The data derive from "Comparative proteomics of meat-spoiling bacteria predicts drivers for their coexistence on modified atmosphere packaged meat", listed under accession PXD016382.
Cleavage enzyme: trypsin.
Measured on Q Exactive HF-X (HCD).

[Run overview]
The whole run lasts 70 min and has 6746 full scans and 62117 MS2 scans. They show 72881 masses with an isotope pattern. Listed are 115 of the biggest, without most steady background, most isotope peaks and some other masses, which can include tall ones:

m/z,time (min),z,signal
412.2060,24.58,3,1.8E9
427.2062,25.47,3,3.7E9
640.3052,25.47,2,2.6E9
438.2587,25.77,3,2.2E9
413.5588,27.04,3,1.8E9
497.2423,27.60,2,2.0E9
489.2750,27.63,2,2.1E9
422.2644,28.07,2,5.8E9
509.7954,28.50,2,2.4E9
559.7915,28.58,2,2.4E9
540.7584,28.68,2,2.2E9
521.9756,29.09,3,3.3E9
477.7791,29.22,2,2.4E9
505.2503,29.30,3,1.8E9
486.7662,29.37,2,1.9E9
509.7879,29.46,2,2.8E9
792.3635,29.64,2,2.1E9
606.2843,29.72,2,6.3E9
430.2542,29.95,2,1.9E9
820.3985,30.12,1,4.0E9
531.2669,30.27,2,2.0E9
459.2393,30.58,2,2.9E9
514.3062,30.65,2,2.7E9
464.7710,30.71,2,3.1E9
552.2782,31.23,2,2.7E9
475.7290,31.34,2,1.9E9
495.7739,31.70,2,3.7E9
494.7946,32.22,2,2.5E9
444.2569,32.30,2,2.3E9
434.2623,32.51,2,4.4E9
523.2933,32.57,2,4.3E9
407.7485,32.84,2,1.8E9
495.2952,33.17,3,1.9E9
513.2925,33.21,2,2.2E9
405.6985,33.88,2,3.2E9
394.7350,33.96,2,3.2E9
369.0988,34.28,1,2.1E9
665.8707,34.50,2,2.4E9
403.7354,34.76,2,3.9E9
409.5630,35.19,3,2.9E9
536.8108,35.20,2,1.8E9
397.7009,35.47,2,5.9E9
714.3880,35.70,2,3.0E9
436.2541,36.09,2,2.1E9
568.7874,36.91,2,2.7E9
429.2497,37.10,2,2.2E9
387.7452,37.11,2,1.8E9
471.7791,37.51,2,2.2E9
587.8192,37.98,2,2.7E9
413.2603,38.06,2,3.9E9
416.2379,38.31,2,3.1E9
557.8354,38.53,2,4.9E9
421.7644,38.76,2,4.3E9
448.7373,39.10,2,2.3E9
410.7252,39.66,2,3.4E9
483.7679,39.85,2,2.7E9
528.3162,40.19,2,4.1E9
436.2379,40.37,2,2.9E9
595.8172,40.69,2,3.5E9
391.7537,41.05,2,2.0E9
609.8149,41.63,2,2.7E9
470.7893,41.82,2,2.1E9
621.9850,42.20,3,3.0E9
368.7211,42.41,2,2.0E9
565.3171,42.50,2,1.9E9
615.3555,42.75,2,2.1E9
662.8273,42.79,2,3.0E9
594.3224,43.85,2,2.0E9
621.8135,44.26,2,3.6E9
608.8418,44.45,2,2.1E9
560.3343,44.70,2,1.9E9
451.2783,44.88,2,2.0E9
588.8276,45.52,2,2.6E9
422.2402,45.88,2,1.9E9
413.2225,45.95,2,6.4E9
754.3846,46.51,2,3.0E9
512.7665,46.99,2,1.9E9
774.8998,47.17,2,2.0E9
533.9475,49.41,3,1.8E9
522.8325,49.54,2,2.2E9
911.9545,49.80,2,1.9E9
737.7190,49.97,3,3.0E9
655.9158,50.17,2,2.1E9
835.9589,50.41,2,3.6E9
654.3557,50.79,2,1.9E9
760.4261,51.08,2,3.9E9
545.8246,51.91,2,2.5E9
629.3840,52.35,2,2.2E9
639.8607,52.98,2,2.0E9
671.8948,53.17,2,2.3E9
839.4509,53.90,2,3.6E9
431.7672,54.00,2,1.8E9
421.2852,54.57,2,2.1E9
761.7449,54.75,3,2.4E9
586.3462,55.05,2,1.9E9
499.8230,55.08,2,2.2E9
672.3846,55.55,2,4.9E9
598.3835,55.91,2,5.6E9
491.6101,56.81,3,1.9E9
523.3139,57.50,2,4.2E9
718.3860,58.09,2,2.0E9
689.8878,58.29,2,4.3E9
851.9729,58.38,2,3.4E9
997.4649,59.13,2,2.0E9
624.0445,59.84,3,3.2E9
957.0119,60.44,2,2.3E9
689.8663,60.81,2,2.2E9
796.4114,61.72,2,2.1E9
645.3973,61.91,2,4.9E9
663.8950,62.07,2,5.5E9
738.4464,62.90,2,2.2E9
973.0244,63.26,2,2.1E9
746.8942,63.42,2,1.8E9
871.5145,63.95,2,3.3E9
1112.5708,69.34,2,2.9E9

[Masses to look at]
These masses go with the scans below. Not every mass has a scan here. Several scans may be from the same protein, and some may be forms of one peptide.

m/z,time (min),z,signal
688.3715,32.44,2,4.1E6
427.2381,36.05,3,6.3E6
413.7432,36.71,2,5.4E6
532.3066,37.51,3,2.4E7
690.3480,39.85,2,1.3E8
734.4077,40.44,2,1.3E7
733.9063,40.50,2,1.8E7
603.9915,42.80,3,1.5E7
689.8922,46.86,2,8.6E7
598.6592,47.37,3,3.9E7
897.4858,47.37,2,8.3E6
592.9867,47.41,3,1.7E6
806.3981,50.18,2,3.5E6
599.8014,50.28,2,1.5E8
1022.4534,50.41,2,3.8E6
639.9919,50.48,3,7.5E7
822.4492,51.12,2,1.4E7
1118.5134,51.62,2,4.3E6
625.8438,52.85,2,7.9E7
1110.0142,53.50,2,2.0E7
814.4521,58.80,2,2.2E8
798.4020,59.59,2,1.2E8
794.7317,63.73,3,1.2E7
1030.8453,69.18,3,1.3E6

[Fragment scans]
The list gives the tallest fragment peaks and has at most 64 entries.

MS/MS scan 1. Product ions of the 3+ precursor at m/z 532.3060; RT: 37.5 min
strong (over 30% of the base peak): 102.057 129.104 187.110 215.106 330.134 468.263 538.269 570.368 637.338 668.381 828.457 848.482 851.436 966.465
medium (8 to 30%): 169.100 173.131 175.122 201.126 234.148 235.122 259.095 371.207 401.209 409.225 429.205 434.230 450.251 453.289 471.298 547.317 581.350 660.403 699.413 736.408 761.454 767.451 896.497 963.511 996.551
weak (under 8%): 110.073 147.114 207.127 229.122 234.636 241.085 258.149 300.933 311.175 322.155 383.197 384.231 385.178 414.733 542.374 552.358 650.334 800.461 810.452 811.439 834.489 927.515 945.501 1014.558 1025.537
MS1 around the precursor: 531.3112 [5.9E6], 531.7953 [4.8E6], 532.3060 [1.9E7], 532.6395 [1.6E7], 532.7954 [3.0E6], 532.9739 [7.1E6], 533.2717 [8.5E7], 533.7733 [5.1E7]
Explained peaks: y_1 at 147.11; y_2 at 234.15; y_3 at 371.21; y_4 at 468.26; y_4²⁺ at 234.64; y_5 at 581.35; y_6 at 668.38; y_7 at 767.45; y_7²⁺ at 384.23; y_8 at 896.50; y_9 at 1025.54; b_5 at 471.30; b_6 at 570.37; b_7 at 699.41; b_8 at 828.46; b_8²⁺ at 414.73; b_10 at 1014.56; y_1-H2O at 129.10; y_4-H2O at 450.25; b_5-H2O at 453.29; b_6-H2O at 552.36; b_8-H2O at 810.45; b_8-NH3 at 811.44; b_10-H2O at 996.55; a_6 at 542.37; a_8 at 800.46; PHS internal at 322.16; ATVE internal at 401.21; immonium E at 102.06; immonium H at 110.07
Putative IDs: {"KLGATVEEVSLPHSK": "very strong"}
Protein: Glutamyl-tRNA(Gln) amidotransferase subunit A (gatA, A0A5F0MIG2)
Probably co-isolated: VDDVVEAYR, 2+, precursor 533.27. Ions: y_1 at 175.12; b_2 at 215.11; b_3 at 330.13; y_3 at 409.23; b_4 at 429.21; y_4 at 538.27; y_5 at 637.34; y_6 at 736.41; y_7 at 851.44; y_8 at 966.47

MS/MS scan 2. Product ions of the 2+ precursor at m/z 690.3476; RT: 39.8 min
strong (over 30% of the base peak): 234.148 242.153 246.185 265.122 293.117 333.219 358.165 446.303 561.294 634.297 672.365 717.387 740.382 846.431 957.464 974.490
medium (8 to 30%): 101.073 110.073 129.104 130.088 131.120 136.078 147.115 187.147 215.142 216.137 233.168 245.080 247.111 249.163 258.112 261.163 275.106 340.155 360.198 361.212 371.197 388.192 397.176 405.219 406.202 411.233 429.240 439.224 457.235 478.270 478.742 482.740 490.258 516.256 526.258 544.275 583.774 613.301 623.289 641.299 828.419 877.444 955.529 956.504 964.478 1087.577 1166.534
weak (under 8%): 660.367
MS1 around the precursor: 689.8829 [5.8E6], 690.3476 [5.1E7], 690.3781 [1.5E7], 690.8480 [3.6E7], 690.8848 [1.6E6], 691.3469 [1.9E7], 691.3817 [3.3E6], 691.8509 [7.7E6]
Explained peaks: y_1 at 147.12; y_2 at 246.19; y_3 at 361.21; y_4 at 490.26; y_5 at 561.29; y_6 at 660.37; y_7 at 717.39; y_8 at 846.43; y_9 at 974.49; y_10 at 1087.58; b_2 at 293.12; b_3 at 406.20; y_1-H2O at 129.10; y_1-NH3 at 130.09; y_8-H2O at 828.42; y_9-NH3 at 957.46; y_9-H2O²⁺ at 478.74; b_2-H2O at 275.11; b_3-H2O at 388.19; b_4-H2O at 516.26; a_2 at 265.12; LQ internal at 242.15; ED internal at 245.08; QE internal at 258.11; LQE internal at 371.20; YLQ internal at 405.22; immonium Q at 101.07; immonium Y at 136.08
Putative IDs: {"EYLQEGVAEDVK": "very strong"}
Protein: Glutamyl-tRNA(Gln) amidotransferase subunit A (gatA, A0A5F0MIG2)

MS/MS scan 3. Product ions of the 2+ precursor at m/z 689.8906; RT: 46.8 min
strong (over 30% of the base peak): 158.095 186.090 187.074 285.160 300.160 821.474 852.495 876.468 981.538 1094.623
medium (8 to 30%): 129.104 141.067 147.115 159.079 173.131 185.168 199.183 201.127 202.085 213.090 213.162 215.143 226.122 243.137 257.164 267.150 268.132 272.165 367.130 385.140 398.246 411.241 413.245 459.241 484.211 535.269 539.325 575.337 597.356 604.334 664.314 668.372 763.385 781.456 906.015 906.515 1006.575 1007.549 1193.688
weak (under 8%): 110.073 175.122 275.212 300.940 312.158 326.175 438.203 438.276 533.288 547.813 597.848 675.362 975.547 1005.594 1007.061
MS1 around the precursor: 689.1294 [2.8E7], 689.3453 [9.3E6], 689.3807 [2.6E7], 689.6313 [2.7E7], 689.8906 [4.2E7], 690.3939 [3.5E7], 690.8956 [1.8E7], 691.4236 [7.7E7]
Explained peaks: y_1 at 147.12; y_2 at 275.21; y_3 at 438.28; y_4 at 539.33; y_5 at 668.37; y_6 at 781.46; y_7 at 852.50; y_8 at 981.54; y_9 at 1094.62; y_9²⁺ at 547.81; y_10 at 1193.69; y_10²⁺ at 597.36; b_2 at 186.09; b_3 at 285.16; b_4 at 398.25; y_1-H2O at 129.10; b_3-H2O at 267.15; b_3-NH3 at 268.13; a_2 at 158.10; a_3 at 257.16; VL-CO internal at 185.17; VL internal at 213.16; LE-CO internal at 215.14; LE internal at 243.14; AVLE internal at 413.25
Putative IDs: {"NAVLEAIETYKK": "very strong"}
Protein: Glutamyl-tRNA(Gln) amidotransferase subunit A (gatA, A0A5F0MIG2)

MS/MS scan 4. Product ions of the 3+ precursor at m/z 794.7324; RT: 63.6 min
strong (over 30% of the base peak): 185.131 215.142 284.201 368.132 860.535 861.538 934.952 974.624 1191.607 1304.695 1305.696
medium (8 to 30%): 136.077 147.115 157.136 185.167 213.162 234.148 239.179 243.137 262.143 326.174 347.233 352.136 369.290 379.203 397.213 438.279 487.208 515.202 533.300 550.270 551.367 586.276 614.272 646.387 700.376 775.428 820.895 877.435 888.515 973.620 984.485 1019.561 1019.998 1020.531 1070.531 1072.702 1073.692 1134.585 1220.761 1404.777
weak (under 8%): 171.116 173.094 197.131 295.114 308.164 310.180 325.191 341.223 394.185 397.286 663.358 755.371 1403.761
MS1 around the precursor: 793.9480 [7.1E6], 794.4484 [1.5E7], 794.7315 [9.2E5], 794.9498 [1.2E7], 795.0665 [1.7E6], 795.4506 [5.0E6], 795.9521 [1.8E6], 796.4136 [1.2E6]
Explained peaks: y_1 at 147.12; y_2 at 262.14; y_13²⁺ at 755.37; y_14²⁺ at 820.90; y_15²⁺ at 877.44; y_16²⁺ at 934.95; y_17²⁺ at 984.49; y_18²⁺ at 1020.00; y_19²⁺ at 1070.53; b_2 at 243.14; b_3-H2O at 326.17; b_4-H2O at 397.21; a_2 at 215.14
Putative IDs: {"EITAVDLMNATFDRIEATEDK": "strong"}
Protein: Glutamyl-tRNA(Gln) amidotransferase subunit A (gatA, A0A5F0MIG2)
Probably co-isolated: IAVLGDMLELGELSK, 2+, precursor 794.45. Ions: b_2 at 185.13; y_2 at 234.15; b_3 at 284.20; y_3 at 347.23; b_4 at 397.29; y_5 at 533.30; y_6 at 646.39; b_7 at 700.38; y_7 at 775.43; y_8 at 888.52; y_9 at 1019.56; y_10 at 1134.59; y_11 at 1191.61; y_12 at 1304.70; y_13 at 1403.76

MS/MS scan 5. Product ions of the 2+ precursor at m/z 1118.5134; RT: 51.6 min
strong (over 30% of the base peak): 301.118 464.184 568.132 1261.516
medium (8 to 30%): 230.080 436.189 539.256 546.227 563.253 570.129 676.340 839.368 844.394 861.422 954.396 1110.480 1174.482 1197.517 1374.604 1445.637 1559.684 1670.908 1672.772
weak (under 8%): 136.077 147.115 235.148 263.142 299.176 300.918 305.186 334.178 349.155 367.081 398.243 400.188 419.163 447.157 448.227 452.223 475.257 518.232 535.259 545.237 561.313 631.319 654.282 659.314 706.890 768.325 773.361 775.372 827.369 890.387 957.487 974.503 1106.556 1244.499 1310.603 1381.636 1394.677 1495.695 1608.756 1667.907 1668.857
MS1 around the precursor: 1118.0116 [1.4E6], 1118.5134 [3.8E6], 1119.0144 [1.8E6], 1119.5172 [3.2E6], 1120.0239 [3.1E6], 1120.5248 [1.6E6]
Explained peaks: y_1 at 147.12; y_3 at 305.19; y_4 at 452.22; y_5 at 539.26; y_6 at 654.28; y_7 at 768.33; y_8 at 839.37; y_9 at 954.40; y_11 at 1174.48; y_12 at 1261.52; y_13 at 1374.60; y_14 at 1445.64; y_15 at 1559.68; y_16 at 1672.77; b_2 at 230.08; b_3 at 301.12; b_4 at 464.18; b_5 at 563.25; b_6 at 676.34; b_8 at 861.42; b_9 at 974.50; y_5-CH4SO at 475.26; y_8-CH4SO at 775.37; y_11-CH4SO at 1110.48; y_12-CH4SO at 1197.52; y_12-NH3 at 1244.50; y_13-CH4SO at 1310.60; y_14-CH4SO at 1381.64; y_15-CH4SO at 1495.70; b_4-NH3 at 447.16; b_5-H2O at 545.24; b_5-NH3 at 546.23; b_6-NH3 at 659.31; b_7-NH3 at 773.36; b_8-NH3 at 844.39; b_9-NH3 at 957.49; a_4 at 436.19; a_5 at 535.26; YV-CO internal at 235.15; YV internal at 263.14; LNA internal at 299.18; AYV internal at 334.18; NAY internal at 349.16; VLNA internal at 398.24; NAYV internal at 448.23; immonium Y at 136.08
Putative IDs: {"DNAYVLNAISGYDANDSM[Oxidation]SAK via the M+1 peak": "very strong"}
Protein: Glutamyl-tRNA(Gln) amidotransferase subunit A (gatA, A0A5F0MIG2)

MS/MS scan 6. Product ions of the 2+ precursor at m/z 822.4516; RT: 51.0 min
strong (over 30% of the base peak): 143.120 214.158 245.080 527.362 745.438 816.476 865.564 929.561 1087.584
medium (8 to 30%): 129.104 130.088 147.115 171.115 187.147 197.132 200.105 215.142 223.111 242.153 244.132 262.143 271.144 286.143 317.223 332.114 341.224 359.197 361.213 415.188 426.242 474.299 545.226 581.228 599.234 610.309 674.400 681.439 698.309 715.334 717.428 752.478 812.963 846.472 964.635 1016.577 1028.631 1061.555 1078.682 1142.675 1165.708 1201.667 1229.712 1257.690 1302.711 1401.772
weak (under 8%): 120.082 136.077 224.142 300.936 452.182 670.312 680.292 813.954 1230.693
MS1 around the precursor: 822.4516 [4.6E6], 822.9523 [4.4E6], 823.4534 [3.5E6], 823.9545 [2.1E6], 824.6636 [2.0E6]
Explained peaks: y_1 at 147.12; y_3 at 317.22; y_5 at 527.36; y_6 at 674.40; y_7 at 745.44; y_8 at 816.48; y_9 at 929.56; y_10 at 1028.63; y_11 at 1142.68; y_12 at 1229.71; b_2 at 171.12; b_3 at 286.14; b_4 at 415.19; b_7 at 715.33; y_1-H2O at 129.10; y_1-NH3 at 130.09; y_7-CH4SO at 681.44; y_8-CH4SO at 752.48; y_9-CH4SO at 865.56; y_10-CH4SO at 964.64; y_11-CH4SO at 1078.68; y_12-CH4SO at 1165.71; b_6-NH3 at 599.23; b_7-NH3 at 698.31; a_2 at 143.12; DE internal at 245.08; DES internal at 332.11
Putative IDs: {"GIDESNVLAAM[Oxidation]PIGIK": "moderate"}
Protein: Glutamyl-tRNA(Gln) amidotransferase subunit A (gatA, A0A5F0MIG2), if the peptide is right

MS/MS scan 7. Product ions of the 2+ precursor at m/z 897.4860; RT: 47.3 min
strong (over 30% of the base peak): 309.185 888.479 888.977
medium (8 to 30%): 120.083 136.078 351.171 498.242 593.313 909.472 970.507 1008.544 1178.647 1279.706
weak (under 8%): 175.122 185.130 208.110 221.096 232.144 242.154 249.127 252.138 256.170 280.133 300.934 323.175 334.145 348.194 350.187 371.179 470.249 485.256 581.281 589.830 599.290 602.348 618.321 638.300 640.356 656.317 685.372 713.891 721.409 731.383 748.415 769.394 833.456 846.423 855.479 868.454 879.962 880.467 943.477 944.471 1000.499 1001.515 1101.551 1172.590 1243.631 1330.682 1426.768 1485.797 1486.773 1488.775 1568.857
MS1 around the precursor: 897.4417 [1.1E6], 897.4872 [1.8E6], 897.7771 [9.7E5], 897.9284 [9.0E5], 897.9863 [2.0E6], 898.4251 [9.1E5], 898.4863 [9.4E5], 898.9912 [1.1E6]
Explained peaks: y_1 at 175.12; y_2 at 232.14; y_5 at 593.31; y_6 at 721.41; y_8 at 909.47; y_9 at 1008.54; y_11 at 1178.65; y_11²⁺ at 589.83; y_12 at 1279.71; y_12²⁺ at 640.36; y_13 at 1426.77; y_13²⁺ at 713.89; y_15 at 1568.86; y_16²⁺ at 833.46; b_2-H2O at 208.11; b_3-NH3 at 280.13; b_4-H2O at 350.19; b_4-NH3 at 351.17; b_5-NH3 at 498.24; b_6-NH3 at 599.29; b_7-NH3 at 656.32; b_8-NH3 at 769.39; precursor-H2O²⁺ at 888.48; precursor-NH3²⁺ at 888.98; YG internal at 221.10; FT internal at 249.13; immonium F at 120.08; immonium Y at 136.08
Putative IDs: {"QPAAFTGIVGMKPTYGR": "very strong"}
Protein: Glutamyl-tRNA(Gln) amidotransferase subunit A (gatA, A0A5F0MIG2)

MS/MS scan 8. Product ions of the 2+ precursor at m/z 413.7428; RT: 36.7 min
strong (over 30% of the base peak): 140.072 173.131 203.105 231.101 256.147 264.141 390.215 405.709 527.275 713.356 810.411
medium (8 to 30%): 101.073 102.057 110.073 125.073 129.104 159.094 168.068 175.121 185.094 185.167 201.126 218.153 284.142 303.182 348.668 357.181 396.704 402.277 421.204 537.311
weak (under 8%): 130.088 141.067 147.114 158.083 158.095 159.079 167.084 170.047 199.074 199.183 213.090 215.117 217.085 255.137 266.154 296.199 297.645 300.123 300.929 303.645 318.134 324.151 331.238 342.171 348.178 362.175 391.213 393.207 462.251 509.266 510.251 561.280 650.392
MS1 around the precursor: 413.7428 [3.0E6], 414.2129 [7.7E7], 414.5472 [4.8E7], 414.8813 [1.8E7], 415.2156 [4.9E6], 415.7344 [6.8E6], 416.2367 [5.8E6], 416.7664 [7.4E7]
Explained peaks: y_1 at 147.11; y_2 at 218.15; y_3 at 331.24; y_4 at 402.28; y_1-NH3 at 130.09; y_2-NH3 at 201.13; a_2 at 213.09
Putative IDs: {"[Glu->pyro-Glu]-EEALALAK": "weak"}
Protein: Glutamyl-tRNA(Gln) amidotransferase subunit A (gatA, A0A5F0MIG2), if the peptide is right

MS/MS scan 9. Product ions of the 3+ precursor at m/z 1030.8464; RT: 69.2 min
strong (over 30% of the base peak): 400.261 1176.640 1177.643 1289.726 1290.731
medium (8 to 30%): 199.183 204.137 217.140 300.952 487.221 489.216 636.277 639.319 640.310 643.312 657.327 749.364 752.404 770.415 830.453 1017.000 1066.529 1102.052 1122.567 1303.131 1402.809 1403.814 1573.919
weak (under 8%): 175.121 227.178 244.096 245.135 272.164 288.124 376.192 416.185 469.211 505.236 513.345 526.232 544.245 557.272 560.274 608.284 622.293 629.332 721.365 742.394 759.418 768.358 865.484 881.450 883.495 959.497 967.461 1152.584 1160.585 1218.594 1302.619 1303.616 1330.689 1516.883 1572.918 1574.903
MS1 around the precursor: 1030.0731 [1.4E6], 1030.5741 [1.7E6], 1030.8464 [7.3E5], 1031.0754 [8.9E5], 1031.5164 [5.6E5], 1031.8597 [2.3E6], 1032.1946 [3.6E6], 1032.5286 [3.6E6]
Explained peaks: y_2 at 204.14; y_4 at 400.26; y_5 at 513.35; y_7 at 759.42; y_8 at 830.45; b_2 at 245.14; b_5 at 636.28; b_6 at 749.36; b_8 at 959.50; b_9 at 1122.57; y_7-NH3 at 742.39; a_2 at 217.14; a_5 at 608.28; a_6 at 721.37; ATV internal at 272.16; DAT internal at 288.12; DFI internal at 376.19; LEDF internal at 505.24
Putative IDs: {"MLEDFIPIYDATVMNNVYEADMIPVGK via the M+2 peak": "strong"}
Protein: Glutamyl-tRNA(Gln) amidotransferase subunit A (gatA, A0A5F0MIG2)

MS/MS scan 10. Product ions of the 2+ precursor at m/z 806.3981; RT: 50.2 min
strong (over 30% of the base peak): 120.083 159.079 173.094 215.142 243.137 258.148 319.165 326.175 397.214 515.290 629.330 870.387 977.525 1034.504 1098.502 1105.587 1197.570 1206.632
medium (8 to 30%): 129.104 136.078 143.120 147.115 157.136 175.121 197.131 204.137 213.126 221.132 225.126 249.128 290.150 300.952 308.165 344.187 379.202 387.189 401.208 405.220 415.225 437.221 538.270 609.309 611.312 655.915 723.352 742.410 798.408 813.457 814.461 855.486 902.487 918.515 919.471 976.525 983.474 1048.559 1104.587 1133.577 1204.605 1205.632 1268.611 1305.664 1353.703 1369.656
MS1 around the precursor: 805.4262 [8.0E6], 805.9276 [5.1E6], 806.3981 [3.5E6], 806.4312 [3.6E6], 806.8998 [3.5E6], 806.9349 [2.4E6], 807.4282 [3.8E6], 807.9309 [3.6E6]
Explained peaks: y_1 at 175.12; y_2 at 290.15; y_3 at 437.22; y_4 at 538.27; y_5 at 609.31; y_6 at 723.35; y_7 at 870.39; y_8 at 983.47; y_9 at 1098.50; y_10 at 1197.57; y_11 at 1268.61; y_12 at 1369.66; b_2 at 243.14; b_3 at 344.19; b_4 at 415.23; b_6 at 629.33; b_7 at 742.41; y_8-CH4SO at 919.47; y_9-CH4SO at 1034.50; y_10-CH4SO at 1133.58; y_11-CH4SO at 1204.61; y_12-CH4SO at 1305.66; b_2-H2O at 225.13; b_3-H2O at 326.18; b_4-H2O at 397.21; b_6-H2O at 611.31; a_2 at 215.14; TA internal at 173.09; TF-CO internal at 221.13; TF internal at 249.13; immonium F at 120.08
Putative IDs: {"EITAVDLM[Oxidation]NATFDR": "very strong"}
Protein: Glutamyl-tRNA(Gln) amidotransferase subunit A (gatA, A0A5F0MIG2)

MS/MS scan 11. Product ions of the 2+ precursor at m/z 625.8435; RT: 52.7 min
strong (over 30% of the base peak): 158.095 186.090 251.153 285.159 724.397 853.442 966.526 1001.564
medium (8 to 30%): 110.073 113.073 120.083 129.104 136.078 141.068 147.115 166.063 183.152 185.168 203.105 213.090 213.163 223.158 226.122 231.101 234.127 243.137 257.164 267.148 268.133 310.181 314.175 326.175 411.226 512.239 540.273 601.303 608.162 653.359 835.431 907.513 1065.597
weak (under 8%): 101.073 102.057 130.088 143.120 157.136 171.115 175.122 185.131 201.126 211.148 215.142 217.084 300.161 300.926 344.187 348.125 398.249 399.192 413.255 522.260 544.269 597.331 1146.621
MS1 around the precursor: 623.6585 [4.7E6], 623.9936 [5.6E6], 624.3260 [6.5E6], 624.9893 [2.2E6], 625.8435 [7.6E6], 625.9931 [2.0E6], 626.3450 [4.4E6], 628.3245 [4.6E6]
Compared with scan 3, this peptide measures about 128.09 Da lighter. Shared peaks include that scan's b_2, b_3, b_4 and y_1. Moved by the same mass: that scan's y_3 to 310.18 (y_2 here), y_4 to 411.23 (y_3 here), y_5 to 540.27 (y_4 here), y_6 to 653.36 (y_5 here), y_7 to 724.40 (y_6 here).
Explained peaks: y_1 at 147.12; y_2 at 310.18; y_3 at 411.23; y_4 at 540.27; y_5 at 653.36; y_6 at 724.40; y_7 at 853.44; y_8 at 966.53; y_9 at 1065.60; b_2 at 186.09; b_3 at 285.16; b_4 at 398.25; y_1-H2O at 129.10; y_1-NH3 at 130.09; y_4-H2O at 522.26; y_7-H2O at 835.43; b_3-H2O at 267.15; b_3-NH3 at 268.13; a_2 at 158.10; a_3 at 257.16; AV-CO internal at 143.12; AI-CO internal at 157.14; AV internal at 171.12; AI internal at 185.13; VL-CO internal at 185.17; ET-CO internal at 203.11; ET-H2O internal at 213.09; VL internal at 213.16; LE-CO internal at 215.14; ET internal at 231.10; LE internal at 243.14; LEA internal at 314.18; IET-H2O internal at 326.18; IET internal at 344.19; immonium E at 102.06; immonium Y at 136.08
Putative IDs: {"NAVLEAIETYK": "very strong"}
Protein: Glutamyl-tRNA(Gln) amidotransferase subunit A (gatA, A0A5F0MIG2)

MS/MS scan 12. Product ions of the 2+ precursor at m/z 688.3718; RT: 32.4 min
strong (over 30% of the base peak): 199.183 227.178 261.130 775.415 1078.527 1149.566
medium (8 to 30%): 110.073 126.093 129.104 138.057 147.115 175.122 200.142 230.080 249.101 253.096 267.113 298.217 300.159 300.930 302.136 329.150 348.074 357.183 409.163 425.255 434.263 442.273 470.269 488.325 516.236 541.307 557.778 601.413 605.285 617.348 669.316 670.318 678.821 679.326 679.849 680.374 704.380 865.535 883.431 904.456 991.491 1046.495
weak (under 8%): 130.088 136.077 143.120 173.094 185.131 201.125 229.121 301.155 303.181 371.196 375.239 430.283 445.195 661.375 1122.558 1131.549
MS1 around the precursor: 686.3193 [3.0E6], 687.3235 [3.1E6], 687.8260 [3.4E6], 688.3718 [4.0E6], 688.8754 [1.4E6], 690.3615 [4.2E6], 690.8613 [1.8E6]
Explained peaks: y_1 at 175.12; y_2 at 303.18; y_5 at 617.35; y_6 at 704.38; y_7 at 775.42; y_8 at 904.46; y_9 at 991.49; y_10 at 1078.53; y_11 at 1149.57; b_2 at 227.18; b_3 at 298.22; y_11-H2O at 1131.55; a_2 at 199.18; IA internal at 185.13
Putative IDs: {"IIASSEASSNLQR": "very strong"}
Protein: Glutamyl-tRNA(Gln) amidotransferase subunit A (gatA, A0A5F0MIG2)

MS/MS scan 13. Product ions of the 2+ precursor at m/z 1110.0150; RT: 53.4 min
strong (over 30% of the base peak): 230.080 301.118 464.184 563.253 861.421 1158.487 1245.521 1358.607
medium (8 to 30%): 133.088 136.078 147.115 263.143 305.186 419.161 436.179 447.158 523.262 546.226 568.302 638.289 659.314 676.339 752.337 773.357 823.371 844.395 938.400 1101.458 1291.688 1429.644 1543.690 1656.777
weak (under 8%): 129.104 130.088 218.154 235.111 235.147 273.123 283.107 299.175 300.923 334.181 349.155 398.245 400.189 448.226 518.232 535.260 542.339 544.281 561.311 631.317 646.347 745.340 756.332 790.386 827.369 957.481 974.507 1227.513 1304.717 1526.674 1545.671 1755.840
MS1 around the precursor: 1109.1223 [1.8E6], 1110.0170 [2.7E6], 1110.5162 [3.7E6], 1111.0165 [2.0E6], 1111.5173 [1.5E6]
Explained peaks: y_1 at 147.12; y_2 at 218.15; y_3 at 305.19; y_5 at 523.26; y_6 at 638.29; y_7 at 752.34; y_8 at 823.37; y_9 at 938.40; y_10 at 1101.46; y_11 at 1158.49; y_12 at 1245.52; y_13 at 1358.61; y_14 at 1429.64; y_15 at 1543.69; y_16 at 1656.78; y_17 at 1755.84; b_2 at 230.08; b_3 at 301.12; b_4 at 464.18; b_5 at 563.25; b_6 at 676.34; b_7 at 790.39; b_8 at 861.42; b_9 at 974.51; y_1-H2O at 129.10; y_1-NH3 at 130.09; y_12-H2O at 1227.51; y_15-NH3 at 1526.67; b_3-H2O at 283.11; b_4-NH3 at 447.16; b_5-NH3 at 546.23; b_6-NH3 at 659.31; b_7-NH3 at 773.36; b_8-NH3 at 844.40; b_9-NH3 at 957.48; a_3 at 273.12; a_5 at 535.26; AY internal at 235.11; YV-CO internal at 235.15; YV internal at 263.14; LNA internal at 299.18; AYV internal at 334.18; NAY internal at 349.16; VLNA internal at 398.25; NAYV internal at 448.23; immonium Y at 136.08
Putative IDs: {"DNAYVLNAISGYDANDSMSAK": "very strong"}
Protein: Glutamyl-tRNA(Gln) amidotransferase subunit A (gatA, A0A5F0MIG2)

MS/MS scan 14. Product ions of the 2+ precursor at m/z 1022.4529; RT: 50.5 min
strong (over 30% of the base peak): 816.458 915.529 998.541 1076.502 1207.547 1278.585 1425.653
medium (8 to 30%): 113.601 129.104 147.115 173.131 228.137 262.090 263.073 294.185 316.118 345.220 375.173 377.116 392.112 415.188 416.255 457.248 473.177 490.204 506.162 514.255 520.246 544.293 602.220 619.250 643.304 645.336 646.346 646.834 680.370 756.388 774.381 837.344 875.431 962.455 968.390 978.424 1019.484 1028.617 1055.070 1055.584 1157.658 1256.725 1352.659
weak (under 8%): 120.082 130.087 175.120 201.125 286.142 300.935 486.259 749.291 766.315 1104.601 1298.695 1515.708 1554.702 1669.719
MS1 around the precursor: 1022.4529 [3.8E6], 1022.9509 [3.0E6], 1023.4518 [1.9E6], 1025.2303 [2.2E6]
Explained peaks: y_1 at 147.12; y_2 at 294.19; y_3 at 457.25; y_4 at 544.29; y_5 at 645.34; y_6 at 774.38; y_7 at 875.43; y_8 at 962.46; y_9 at 1019.48; y_10 at 1076.50; y_11 at 1207.55; y_12 at 1278.59; y_13 at 1425.65; y_14 at 1554.70; y_15 at 1669.72; b_2 at 228.14; b_3 at 375.17; b_4 at 490.20; b_5 at 619.25; b_6 at 766.32; b_7 at 837.34; b_8 at 968.39; y_1-H2O at 129.10; y_1-NH3 at 130.09; b_4-NH3 at 473.18; b_5-NH3 at 602.22; b_6-NH3 at 749.29; NM[Oxidation] internal at 262.09; M[Oxidation]D internal at 263.07; NM[Oxidation]D internal at 377.12; NM[Oxidation]DE internal at 506.16; immonium F at 120.08
Putative IDs: {"LNM[Oxidation]DEFAMGGSTETSYFK": "very strong"}
Protein: Glutamyl-tRNA(Gln) amidotransferase subunit A (gatA, A0A5F0MIG2)

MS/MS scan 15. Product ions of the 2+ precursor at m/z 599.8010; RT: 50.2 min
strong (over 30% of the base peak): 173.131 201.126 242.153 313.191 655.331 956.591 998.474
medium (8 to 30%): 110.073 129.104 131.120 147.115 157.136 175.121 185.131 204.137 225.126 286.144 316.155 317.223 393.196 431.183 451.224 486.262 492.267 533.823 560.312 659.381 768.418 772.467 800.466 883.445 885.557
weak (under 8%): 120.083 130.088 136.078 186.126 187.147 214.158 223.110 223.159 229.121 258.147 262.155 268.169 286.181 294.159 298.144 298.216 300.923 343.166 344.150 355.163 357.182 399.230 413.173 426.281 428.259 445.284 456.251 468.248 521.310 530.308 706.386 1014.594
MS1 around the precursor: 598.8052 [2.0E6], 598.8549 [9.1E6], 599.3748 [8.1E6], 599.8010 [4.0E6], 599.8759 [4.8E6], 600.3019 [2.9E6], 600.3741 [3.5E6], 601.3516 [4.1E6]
Explained peaks: y_1 at 175.12; y_2 at 262.16; y_3 at 393.20; y_4 at 492.27; y_5 at 655.33; y_6 at 768.42; y_7 at 883.45; y_8 at 998.47; b_2 at 201.13; b_3 at 316.16; b_4 at 431.18; b_3-H2O at 298.14; b_4-H2O at 413.17; a_2 at 173.13; LD internal at 229.12; LDD internal at 344.15; immonium Y at 136.08
Putative IDs: {"SLDDLYVMSR": "very strong"}
Protein: Glutamyl-tRNA(Gln) amidotransferase subunit A (gatA, A0A5F0MIG2)

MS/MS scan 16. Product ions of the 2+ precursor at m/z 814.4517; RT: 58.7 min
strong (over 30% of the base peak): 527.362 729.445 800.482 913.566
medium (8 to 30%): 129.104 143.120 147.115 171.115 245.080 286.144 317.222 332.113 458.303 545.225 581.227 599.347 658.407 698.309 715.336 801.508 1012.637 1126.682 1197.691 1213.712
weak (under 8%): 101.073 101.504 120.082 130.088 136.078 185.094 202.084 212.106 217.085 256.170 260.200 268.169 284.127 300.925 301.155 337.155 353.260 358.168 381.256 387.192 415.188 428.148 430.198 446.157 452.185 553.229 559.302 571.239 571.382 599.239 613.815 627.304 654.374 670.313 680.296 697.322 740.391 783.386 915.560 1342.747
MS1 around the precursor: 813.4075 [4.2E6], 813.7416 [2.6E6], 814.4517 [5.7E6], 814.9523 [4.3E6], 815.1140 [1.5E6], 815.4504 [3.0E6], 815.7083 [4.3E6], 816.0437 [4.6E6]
Explained peaks: y_1 at 147.12; y_2 at 260.20; y_3 at 317.22; y_5 at 527.36; y_6 at 658.41; y_7 at 729.45; y_8 at 800.48; y_9 at 913.57; y_10 at 1012.64; y_11 at 1126.68; y_12 at 1213.71; y_13 at 1342.75; b_2 at 171.12; b_3 at 286.14; b_4 at 415.19; b_7 at 715.34; y_1-H2O at 129.10; y_1-NH3 at 130.09; b_6-NH3 at 599.24; b_7-H2O at 697.32; b_7-NH3 at 698.31; a_2 at 143.12; a_4 at 387.19; SN internal at 202.08; ES internal at 217.09; DE internal at 245.08; LAA internal at 256.17; PIG internal at 268.17; SNV internal at 301.16; DES internal at 332.11; IDE internal at 358.17; PIGI internal at 381.26; ESNV internal at 430.20; DESN internal at 446.16
Putative IDs: {"GIDESNVLAAMPIGIK": "very strong"}
Protein: Glutamyl-tRNA(Gln) amidotransferase subunit A (gatA, A0A5F0MIG2)

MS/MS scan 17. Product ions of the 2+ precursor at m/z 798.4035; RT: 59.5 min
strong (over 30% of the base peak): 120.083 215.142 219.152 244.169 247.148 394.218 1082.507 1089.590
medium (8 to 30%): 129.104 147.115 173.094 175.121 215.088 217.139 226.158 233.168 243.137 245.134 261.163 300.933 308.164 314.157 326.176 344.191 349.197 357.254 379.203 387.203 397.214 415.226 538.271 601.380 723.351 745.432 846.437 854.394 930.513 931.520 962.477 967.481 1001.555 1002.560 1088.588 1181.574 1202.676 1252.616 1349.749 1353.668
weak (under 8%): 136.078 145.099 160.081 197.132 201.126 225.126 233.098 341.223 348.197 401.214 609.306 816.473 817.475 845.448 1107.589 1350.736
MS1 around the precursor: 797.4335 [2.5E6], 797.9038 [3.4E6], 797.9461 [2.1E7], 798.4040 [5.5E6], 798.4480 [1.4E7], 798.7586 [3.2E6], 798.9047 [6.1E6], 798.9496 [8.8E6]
Relative to scan 10, this peptide measures about 15.99 Da lighter. Recurring here: scan 10's b_2, b_4, y_1, y_4, y_5 and y_6. Moved by the same mass: scan 10's y_7 to 854.39, y_8 to 967.48, y_9 to 1082.51, y_10 to 1181.57, y_11 to 1252.62.
Explained peaks: y_1 at 175.12; y_4 at 538.27; y_5 at 609.31; y_6 at 723.35; y_7 at 854.39; y_8 at 967.48; y_9 at 1082.51; y_10 at 1181.57; y_11 at 1252.62; y_12 at 1353.67; b_2 at 243.14; b_4 at 415.23; b_2-H2O at 225.13; b_3-H2O at 326.18; b_4-H2O at 397.21; a_2 at 215.14; immonium F at 120.08
Putative IDs: {"EITAVDLMNATFDR": "very strong"}
Protein: Glutamyl-tRNA(Gln) amidotransferase subunit A (gatA, A0A5F0MIG2)
Probably co-isolated: FVFLSANAGSPFIPK, 2+, precursor 797.95. Ions: y_1 at 147.12; y_2 at 244.17; b_2 at 247.15; y_3 at 357.25; b_3 at 394.22; y_5 at 601.38; y_7 at 745.43; y_8 at 816.47; y_9 at 930.51; y_10 at 1001.56; y_11 at 1088.59

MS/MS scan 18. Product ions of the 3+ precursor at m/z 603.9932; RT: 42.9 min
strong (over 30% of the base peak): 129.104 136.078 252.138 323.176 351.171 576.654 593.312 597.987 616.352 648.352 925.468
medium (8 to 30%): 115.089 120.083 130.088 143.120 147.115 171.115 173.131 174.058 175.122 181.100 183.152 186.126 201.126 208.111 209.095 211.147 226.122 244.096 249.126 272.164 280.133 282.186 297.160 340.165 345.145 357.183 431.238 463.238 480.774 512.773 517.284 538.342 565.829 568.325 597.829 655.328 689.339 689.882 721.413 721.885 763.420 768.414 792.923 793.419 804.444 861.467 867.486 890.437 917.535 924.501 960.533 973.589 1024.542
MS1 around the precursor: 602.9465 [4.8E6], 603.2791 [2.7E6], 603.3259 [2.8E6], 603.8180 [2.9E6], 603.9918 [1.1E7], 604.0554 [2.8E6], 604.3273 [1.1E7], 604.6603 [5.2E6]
Against scan 7, the neutral mass is about 16.00 Da heavier. Recurring here: that scan's y_1, y_5 and y_6. Moved by the same mass, divided by the ion's charge: that scan's y_8 to 925.47, y_9 to 1024.54, y_11²⁺ to 597.83, y_12²⁺ to 648.35, y_13²⁺ to 721.89.
Explained peaks: y_1 at 175.12; y_5 at 593.31; y_6 at 721.41; y_8 at 925.47; y_8²⁺ at 463.24; y_9 at 1024.54; y_9²⁺ at 512.77; y_11²⁺ at 597.83; y_12²⁺ at 648.35; y_13²⁺ at 721.89; y_15²⁺ at 792.92; b_2 at 226.12; b_3 at 297.16; y_7-CH4SO at 804.44; y_8-CH4SO at 861.47; y_8-CH4SO²⁺ at 431.24; y_9-CH4SO²⁺ at 480.77; y_11-CH4SO²⁺ at 565.83; y_12-CH4SO²⁺ at 616.35; y_13-CH4SO²⁺ at 689.88; b_2-H2O at 208.11; b_2-NH3 at 209.10; b_3-NH3 at 280.13; b_4-NH3 at 351.17; b_7-H2O at 655.33; b_8-H2O at 768.41; b_9-H2O at 867.49; b_10-H2O at 924.50; precursor-H2O³⁺ at 597.99; GI-CO internal at 143.12; GI internal at 171.12; FT internal at 249.13; TGI internal at 272.16; immonium F at 120.08; immonium Y at 136.08; y_15²⁺+i at 793.42
Putative IDs: {"QPAAFTGIVGM[Oxidation]KPTYGR": "very strong"}
Protein: Glutamyl-tRNA(Gln) amidotransferase subunit A (gatA, A0A5F0MIG2)

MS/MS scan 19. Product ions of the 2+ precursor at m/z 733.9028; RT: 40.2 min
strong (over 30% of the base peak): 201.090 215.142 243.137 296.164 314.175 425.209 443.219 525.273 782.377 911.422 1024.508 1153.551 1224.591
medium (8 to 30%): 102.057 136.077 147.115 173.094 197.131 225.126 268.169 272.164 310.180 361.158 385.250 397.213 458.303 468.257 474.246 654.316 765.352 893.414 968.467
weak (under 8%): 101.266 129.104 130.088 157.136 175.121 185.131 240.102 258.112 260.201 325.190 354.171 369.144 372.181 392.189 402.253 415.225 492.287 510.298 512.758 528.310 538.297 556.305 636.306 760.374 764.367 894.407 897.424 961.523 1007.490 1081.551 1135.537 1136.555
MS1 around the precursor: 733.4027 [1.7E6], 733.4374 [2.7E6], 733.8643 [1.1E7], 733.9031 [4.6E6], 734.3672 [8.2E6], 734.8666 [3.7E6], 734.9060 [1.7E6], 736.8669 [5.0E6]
Explained peaks: y_1 at 147.12; y_4 at 468.26; y_1-H2O at 129.10; y_1-NH3 at 130.09; y_3-NH3 at 354.17; b_4-H2O at 325.19
Putative IDs: {"LGATVEEVSLPHSK": "weak", "SALLIAHQDDINR via the M+1 peak": "very weak"}
Protein: Glutamyl-tRNA(Gln) amidotransferase subunit A (gatA, A0A5F0MIG2), if the peptide is right

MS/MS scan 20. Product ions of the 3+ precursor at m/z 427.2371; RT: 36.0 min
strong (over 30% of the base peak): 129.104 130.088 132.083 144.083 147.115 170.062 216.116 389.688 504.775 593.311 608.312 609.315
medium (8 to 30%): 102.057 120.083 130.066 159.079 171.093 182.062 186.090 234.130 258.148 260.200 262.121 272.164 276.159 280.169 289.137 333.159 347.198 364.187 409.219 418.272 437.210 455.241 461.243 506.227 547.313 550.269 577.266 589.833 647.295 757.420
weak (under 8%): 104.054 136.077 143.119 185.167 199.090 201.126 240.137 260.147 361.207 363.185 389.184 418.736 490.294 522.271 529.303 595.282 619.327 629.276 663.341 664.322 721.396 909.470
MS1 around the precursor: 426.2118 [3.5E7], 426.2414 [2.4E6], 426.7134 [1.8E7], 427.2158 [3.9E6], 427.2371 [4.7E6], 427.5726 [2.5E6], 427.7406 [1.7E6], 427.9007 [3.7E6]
Against scan 7, the neutral mass is about 514.27 Da lighter. Recurring here: scan 7's y_5, y_6, y_8 and y_11²⁺.
Explained peaks: y_5 at 593.31; y_6 at 721.40; y_6²⁺ at 361.21; y_8 at 909.47; y_8²⁺ at 455.24; y_9²⁺ at 504.78; y_11²⁺ at 589.83; b_2 at 159.08; b_3 at 272.16; immonium M at 104.05; immonium Y at 136.08
Putative IDs: {"TGIVGMKPTYGR": "moderate"}
Protein: Glutamyl-tRNA(Gln) amidotransferase subunit A (gatA, A0A5F0MIG2), if the peptide is right

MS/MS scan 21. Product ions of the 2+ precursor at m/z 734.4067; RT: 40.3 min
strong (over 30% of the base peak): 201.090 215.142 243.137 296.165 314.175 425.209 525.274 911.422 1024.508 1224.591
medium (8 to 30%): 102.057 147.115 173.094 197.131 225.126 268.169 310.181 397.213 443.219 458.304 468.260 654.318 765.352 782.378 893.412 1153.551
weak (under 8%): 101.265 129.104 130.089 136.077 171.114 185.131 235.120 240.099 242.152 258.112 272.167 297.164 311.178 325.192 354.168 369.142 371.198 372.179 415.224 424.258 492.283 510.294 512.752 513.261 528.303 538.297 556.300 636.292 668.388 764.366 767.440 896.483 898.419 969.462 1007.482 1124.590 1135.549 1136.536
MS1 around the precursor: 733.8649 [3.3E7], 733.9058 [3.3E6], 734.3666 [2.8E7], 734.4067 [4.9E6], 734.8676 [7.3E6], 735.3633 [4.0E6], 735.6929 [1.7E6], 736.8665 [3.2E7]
Explained peaks: y_1 at 147.12; y_3 at 371.20; y_4 at 468.26; y_7 at 767.44; y_8 at 896.48; y_9²⁺ at 513.26; y_10 at 1124.59; b_2 at 171.11; b_3 at 242.15; y_1-NH3 at 130.09; b_4-H2O at 325.19; b_5-H2O at 424.26
Putative IDs: {"LGATVEEVSLPHSK via the M+1 peak": "strong"}
Protein: Glutamyl-tRNA(Gln) amidotransferase subunit A (gatA, A0A5F0MIG2)

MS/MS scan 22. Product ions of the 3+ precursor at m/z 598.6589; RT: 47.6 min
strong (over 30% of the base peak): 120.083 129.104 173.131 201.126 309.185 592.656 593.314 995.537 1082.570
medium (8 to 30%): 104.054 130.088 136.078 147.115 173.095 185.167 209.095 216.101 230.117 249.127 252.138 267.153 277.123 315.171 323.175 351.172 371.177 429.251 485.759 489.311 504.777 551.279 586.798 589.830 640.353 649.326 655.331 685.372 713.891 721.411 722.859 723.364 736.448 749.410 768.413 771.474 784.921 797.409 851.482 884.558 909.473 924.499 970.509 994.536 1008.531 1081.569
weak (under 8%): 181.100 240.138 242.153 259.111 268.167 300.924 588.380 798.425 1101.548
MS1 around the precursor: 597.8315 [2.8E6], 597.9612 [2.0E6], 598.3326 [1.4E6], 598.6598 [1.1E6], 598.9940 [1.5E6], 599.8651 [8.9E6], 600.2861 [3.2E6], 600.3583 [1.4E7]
Same neutral mass as scan 7, in a different charge state and at about the same time. Shared peaks include that scan's y_5, y_6, y_8, y_11²⁺, y_12²⁺ and y_13²⁺.
Explained peaks: y_5 at 593.31; y_6 at 721.41; y_8 at 909.47; y_9²⁺ at 504.78; y_11²⁺ at 589.83; y_12²⁺ at 640.35; y_13²⁺ at 713.89; y_14²⁺ at 749.41; y_15²⁺ at 784.92; b_2-NH3 at 209.10; b_4-NH3 at 351.17; b_7-H2O at 655.33; b_8-H2O at 768.41; b_10-H2O at 924.50; precursor-H2O³⁺ at 592.66; PAA internal at 240.14; immonium M at 104.05; immonium F at 120.08; immonium Y at 136.08
Putative IDs: {"QPAAFTGIVGMKPTYGR": "very strong"}
Protein: Glutamyl-tRNA(Gln) amidotransferase subunit A (gatA, A0A5F0MIG2)
Probably co-isolated: LSGSDFVTQLK, 2+, precursor 597.83. Ions: y_1 at 147.12; b_2 at 201.13; y_4 at 489.31; y_5 at 588.38; y_9 at 994.54; y_10 at 1081.57

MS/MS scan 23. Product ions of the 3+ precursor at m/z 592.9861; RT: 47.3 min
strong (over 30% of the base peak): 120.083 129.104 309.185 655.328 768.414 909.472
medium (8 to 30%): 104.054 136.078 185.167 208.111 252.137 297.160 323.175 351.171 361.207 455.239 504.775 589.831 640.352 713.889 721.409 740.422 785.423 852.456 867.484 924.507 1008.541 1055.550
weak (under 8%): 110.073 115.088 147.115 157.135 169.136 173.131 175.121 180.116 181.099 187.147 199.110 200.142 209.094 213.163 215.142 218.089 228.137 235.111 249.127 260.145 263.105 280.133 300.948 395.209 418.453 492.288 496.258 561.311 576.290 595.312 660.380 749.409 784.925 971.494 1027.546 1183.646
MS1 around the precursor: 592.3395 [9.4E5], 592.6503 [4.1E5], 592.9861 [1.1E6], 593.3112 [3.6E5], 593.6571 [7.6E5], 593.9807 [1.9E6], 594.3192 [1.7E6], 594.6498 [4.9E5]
Relative to scan 22, the neutral mass is about 17.02 Da lighter. Recurring here: scan 22's y_6, y_8, y_9²⁺, y_11²⁺, y_12²⁺, y_13²⁺, y_14²⁺ and y_15²⁺.
Explained peaks: y_1 at 175.12; y_3 at 395.21; y_4 at 496.26; y_5²⁺ at 297.16; y_6 at 721.41; y_6²⁺ at 361.21; y_7 at 852.46; y_8 at 909.47; y_8²⁺ at 455.24; y_9 at 1008.54; y_9²⁺ at 504.78; y_11²⁺ at 589.83; y_12²⁺ at 640.35; y_13²⁺ at 713.89; y_14²⁺ at 749.41; y_15²⁺ at 784.93; b_2 at 209.09; b_3 at 280.13; b_4 at 351.17; y_5-NH3 at 576.29; b_3-NH3 at 263.11; a_2 at 181.10; a_3 at 252.14; a_4 at 323.18; IV-CO internal at 185.17; PT internal at 199.11; IV internal at 213.16; FT internal at 249.13; MK internal at 260.15; immonium M at 104.05; immonium F at 120.08; immonium Y at 136.08; y_15²⁺+i at 785.42
Putative IDs: {"[Gln->pyro-Glu]-QPAAFTGIVGMKPTYGR": "very strong"}
Protein: Glutamyl-tRNA(Gln) amidotransferase subunit A (gatA, A0A5F0MIG2)

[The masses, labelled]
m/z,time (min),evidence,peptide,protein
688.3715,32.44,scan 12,IIASSEASSNLQR,gatA
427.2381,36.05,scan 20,TGIVGMKPTYGR (uncertain),"gatA, if the peptide is right"
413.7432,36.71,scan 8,[Glu->pyro-Glu]-EEALALAK (only a guess),"gatA, if the peptide is right"
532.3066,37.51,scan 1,KLGATVEEVSLPHSK,gatA
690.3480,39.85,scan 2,EYLQEGVAEDVK,gatA
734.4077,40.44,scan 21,LGATVEEVSLPHSK via the M+1 peak,gatA
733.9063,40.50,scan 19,LGATVEEVSLPHSK (uncertain),"gatA, if the peptide is right"
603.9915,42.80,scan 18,QPAAFTGIVGM[Oxidation]KPTYGR,gatA
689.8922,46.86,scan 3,NAVLEAIETYKK,gatA
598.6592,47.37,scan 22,QPAAFTGIVGMKPTYGR,gatA
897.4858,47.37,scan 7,QPAAFTGIVGMKPTYGR,gatA
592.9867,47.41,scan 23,[Gln->pyro-Glu]-QPAAFTGIVGMKPTYGR,gatA
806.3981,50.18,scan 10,EITAVDLM[Oxidation]NATFDR,gatA
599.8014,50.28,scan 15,SLDDLYVMSR,gatA
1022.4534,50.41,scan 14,LNM[Oxidation]DEFAMGGSTETSYFK,gatA
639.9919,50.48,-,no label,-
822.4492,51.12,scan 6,GIDESNVLAAM[Oxidation]PIGIK (uncertain),"gatA, if the peptide is right"
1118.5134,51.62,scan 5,DNAYVLNAISGYDANDSM[Oxidation]SAK via the M+1 peak,gatA
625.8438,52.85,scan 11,NAVLEAIETYK,gatA
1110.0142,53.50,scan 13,DNAYVLNAISGYDANDSMSAK,gatA
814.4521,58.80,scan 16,GIDESNVLAAMPIGIK,gatA
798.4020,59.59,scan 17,EITAVDLMNATFDR,gatA
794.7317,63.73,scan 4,EITAVDLMNATFDRIEATEDK,gatA
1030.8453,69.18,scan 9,MLEDFIPIYDATVMNNVYEADMIPVGK via the M+2 peak,gatA

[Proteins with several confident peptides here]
- Scans 1, 2, 3, 4, 5, 7, 9, 10, 11, 12, 13, 14, 15, 16, 17, 18, 21, 22 and 23: 14 peptides of Glutamyl-tRNA(Gln) amidotransferase subunit A (gatA, A0A5F0MIG2). These scans cover residues 19-39, 62-77, 93-137, 179-195, 220-240, 264-301, 309-321 and 336-345 of its 483 residues. Scans 6, 8, 19 and 20 may belong here too.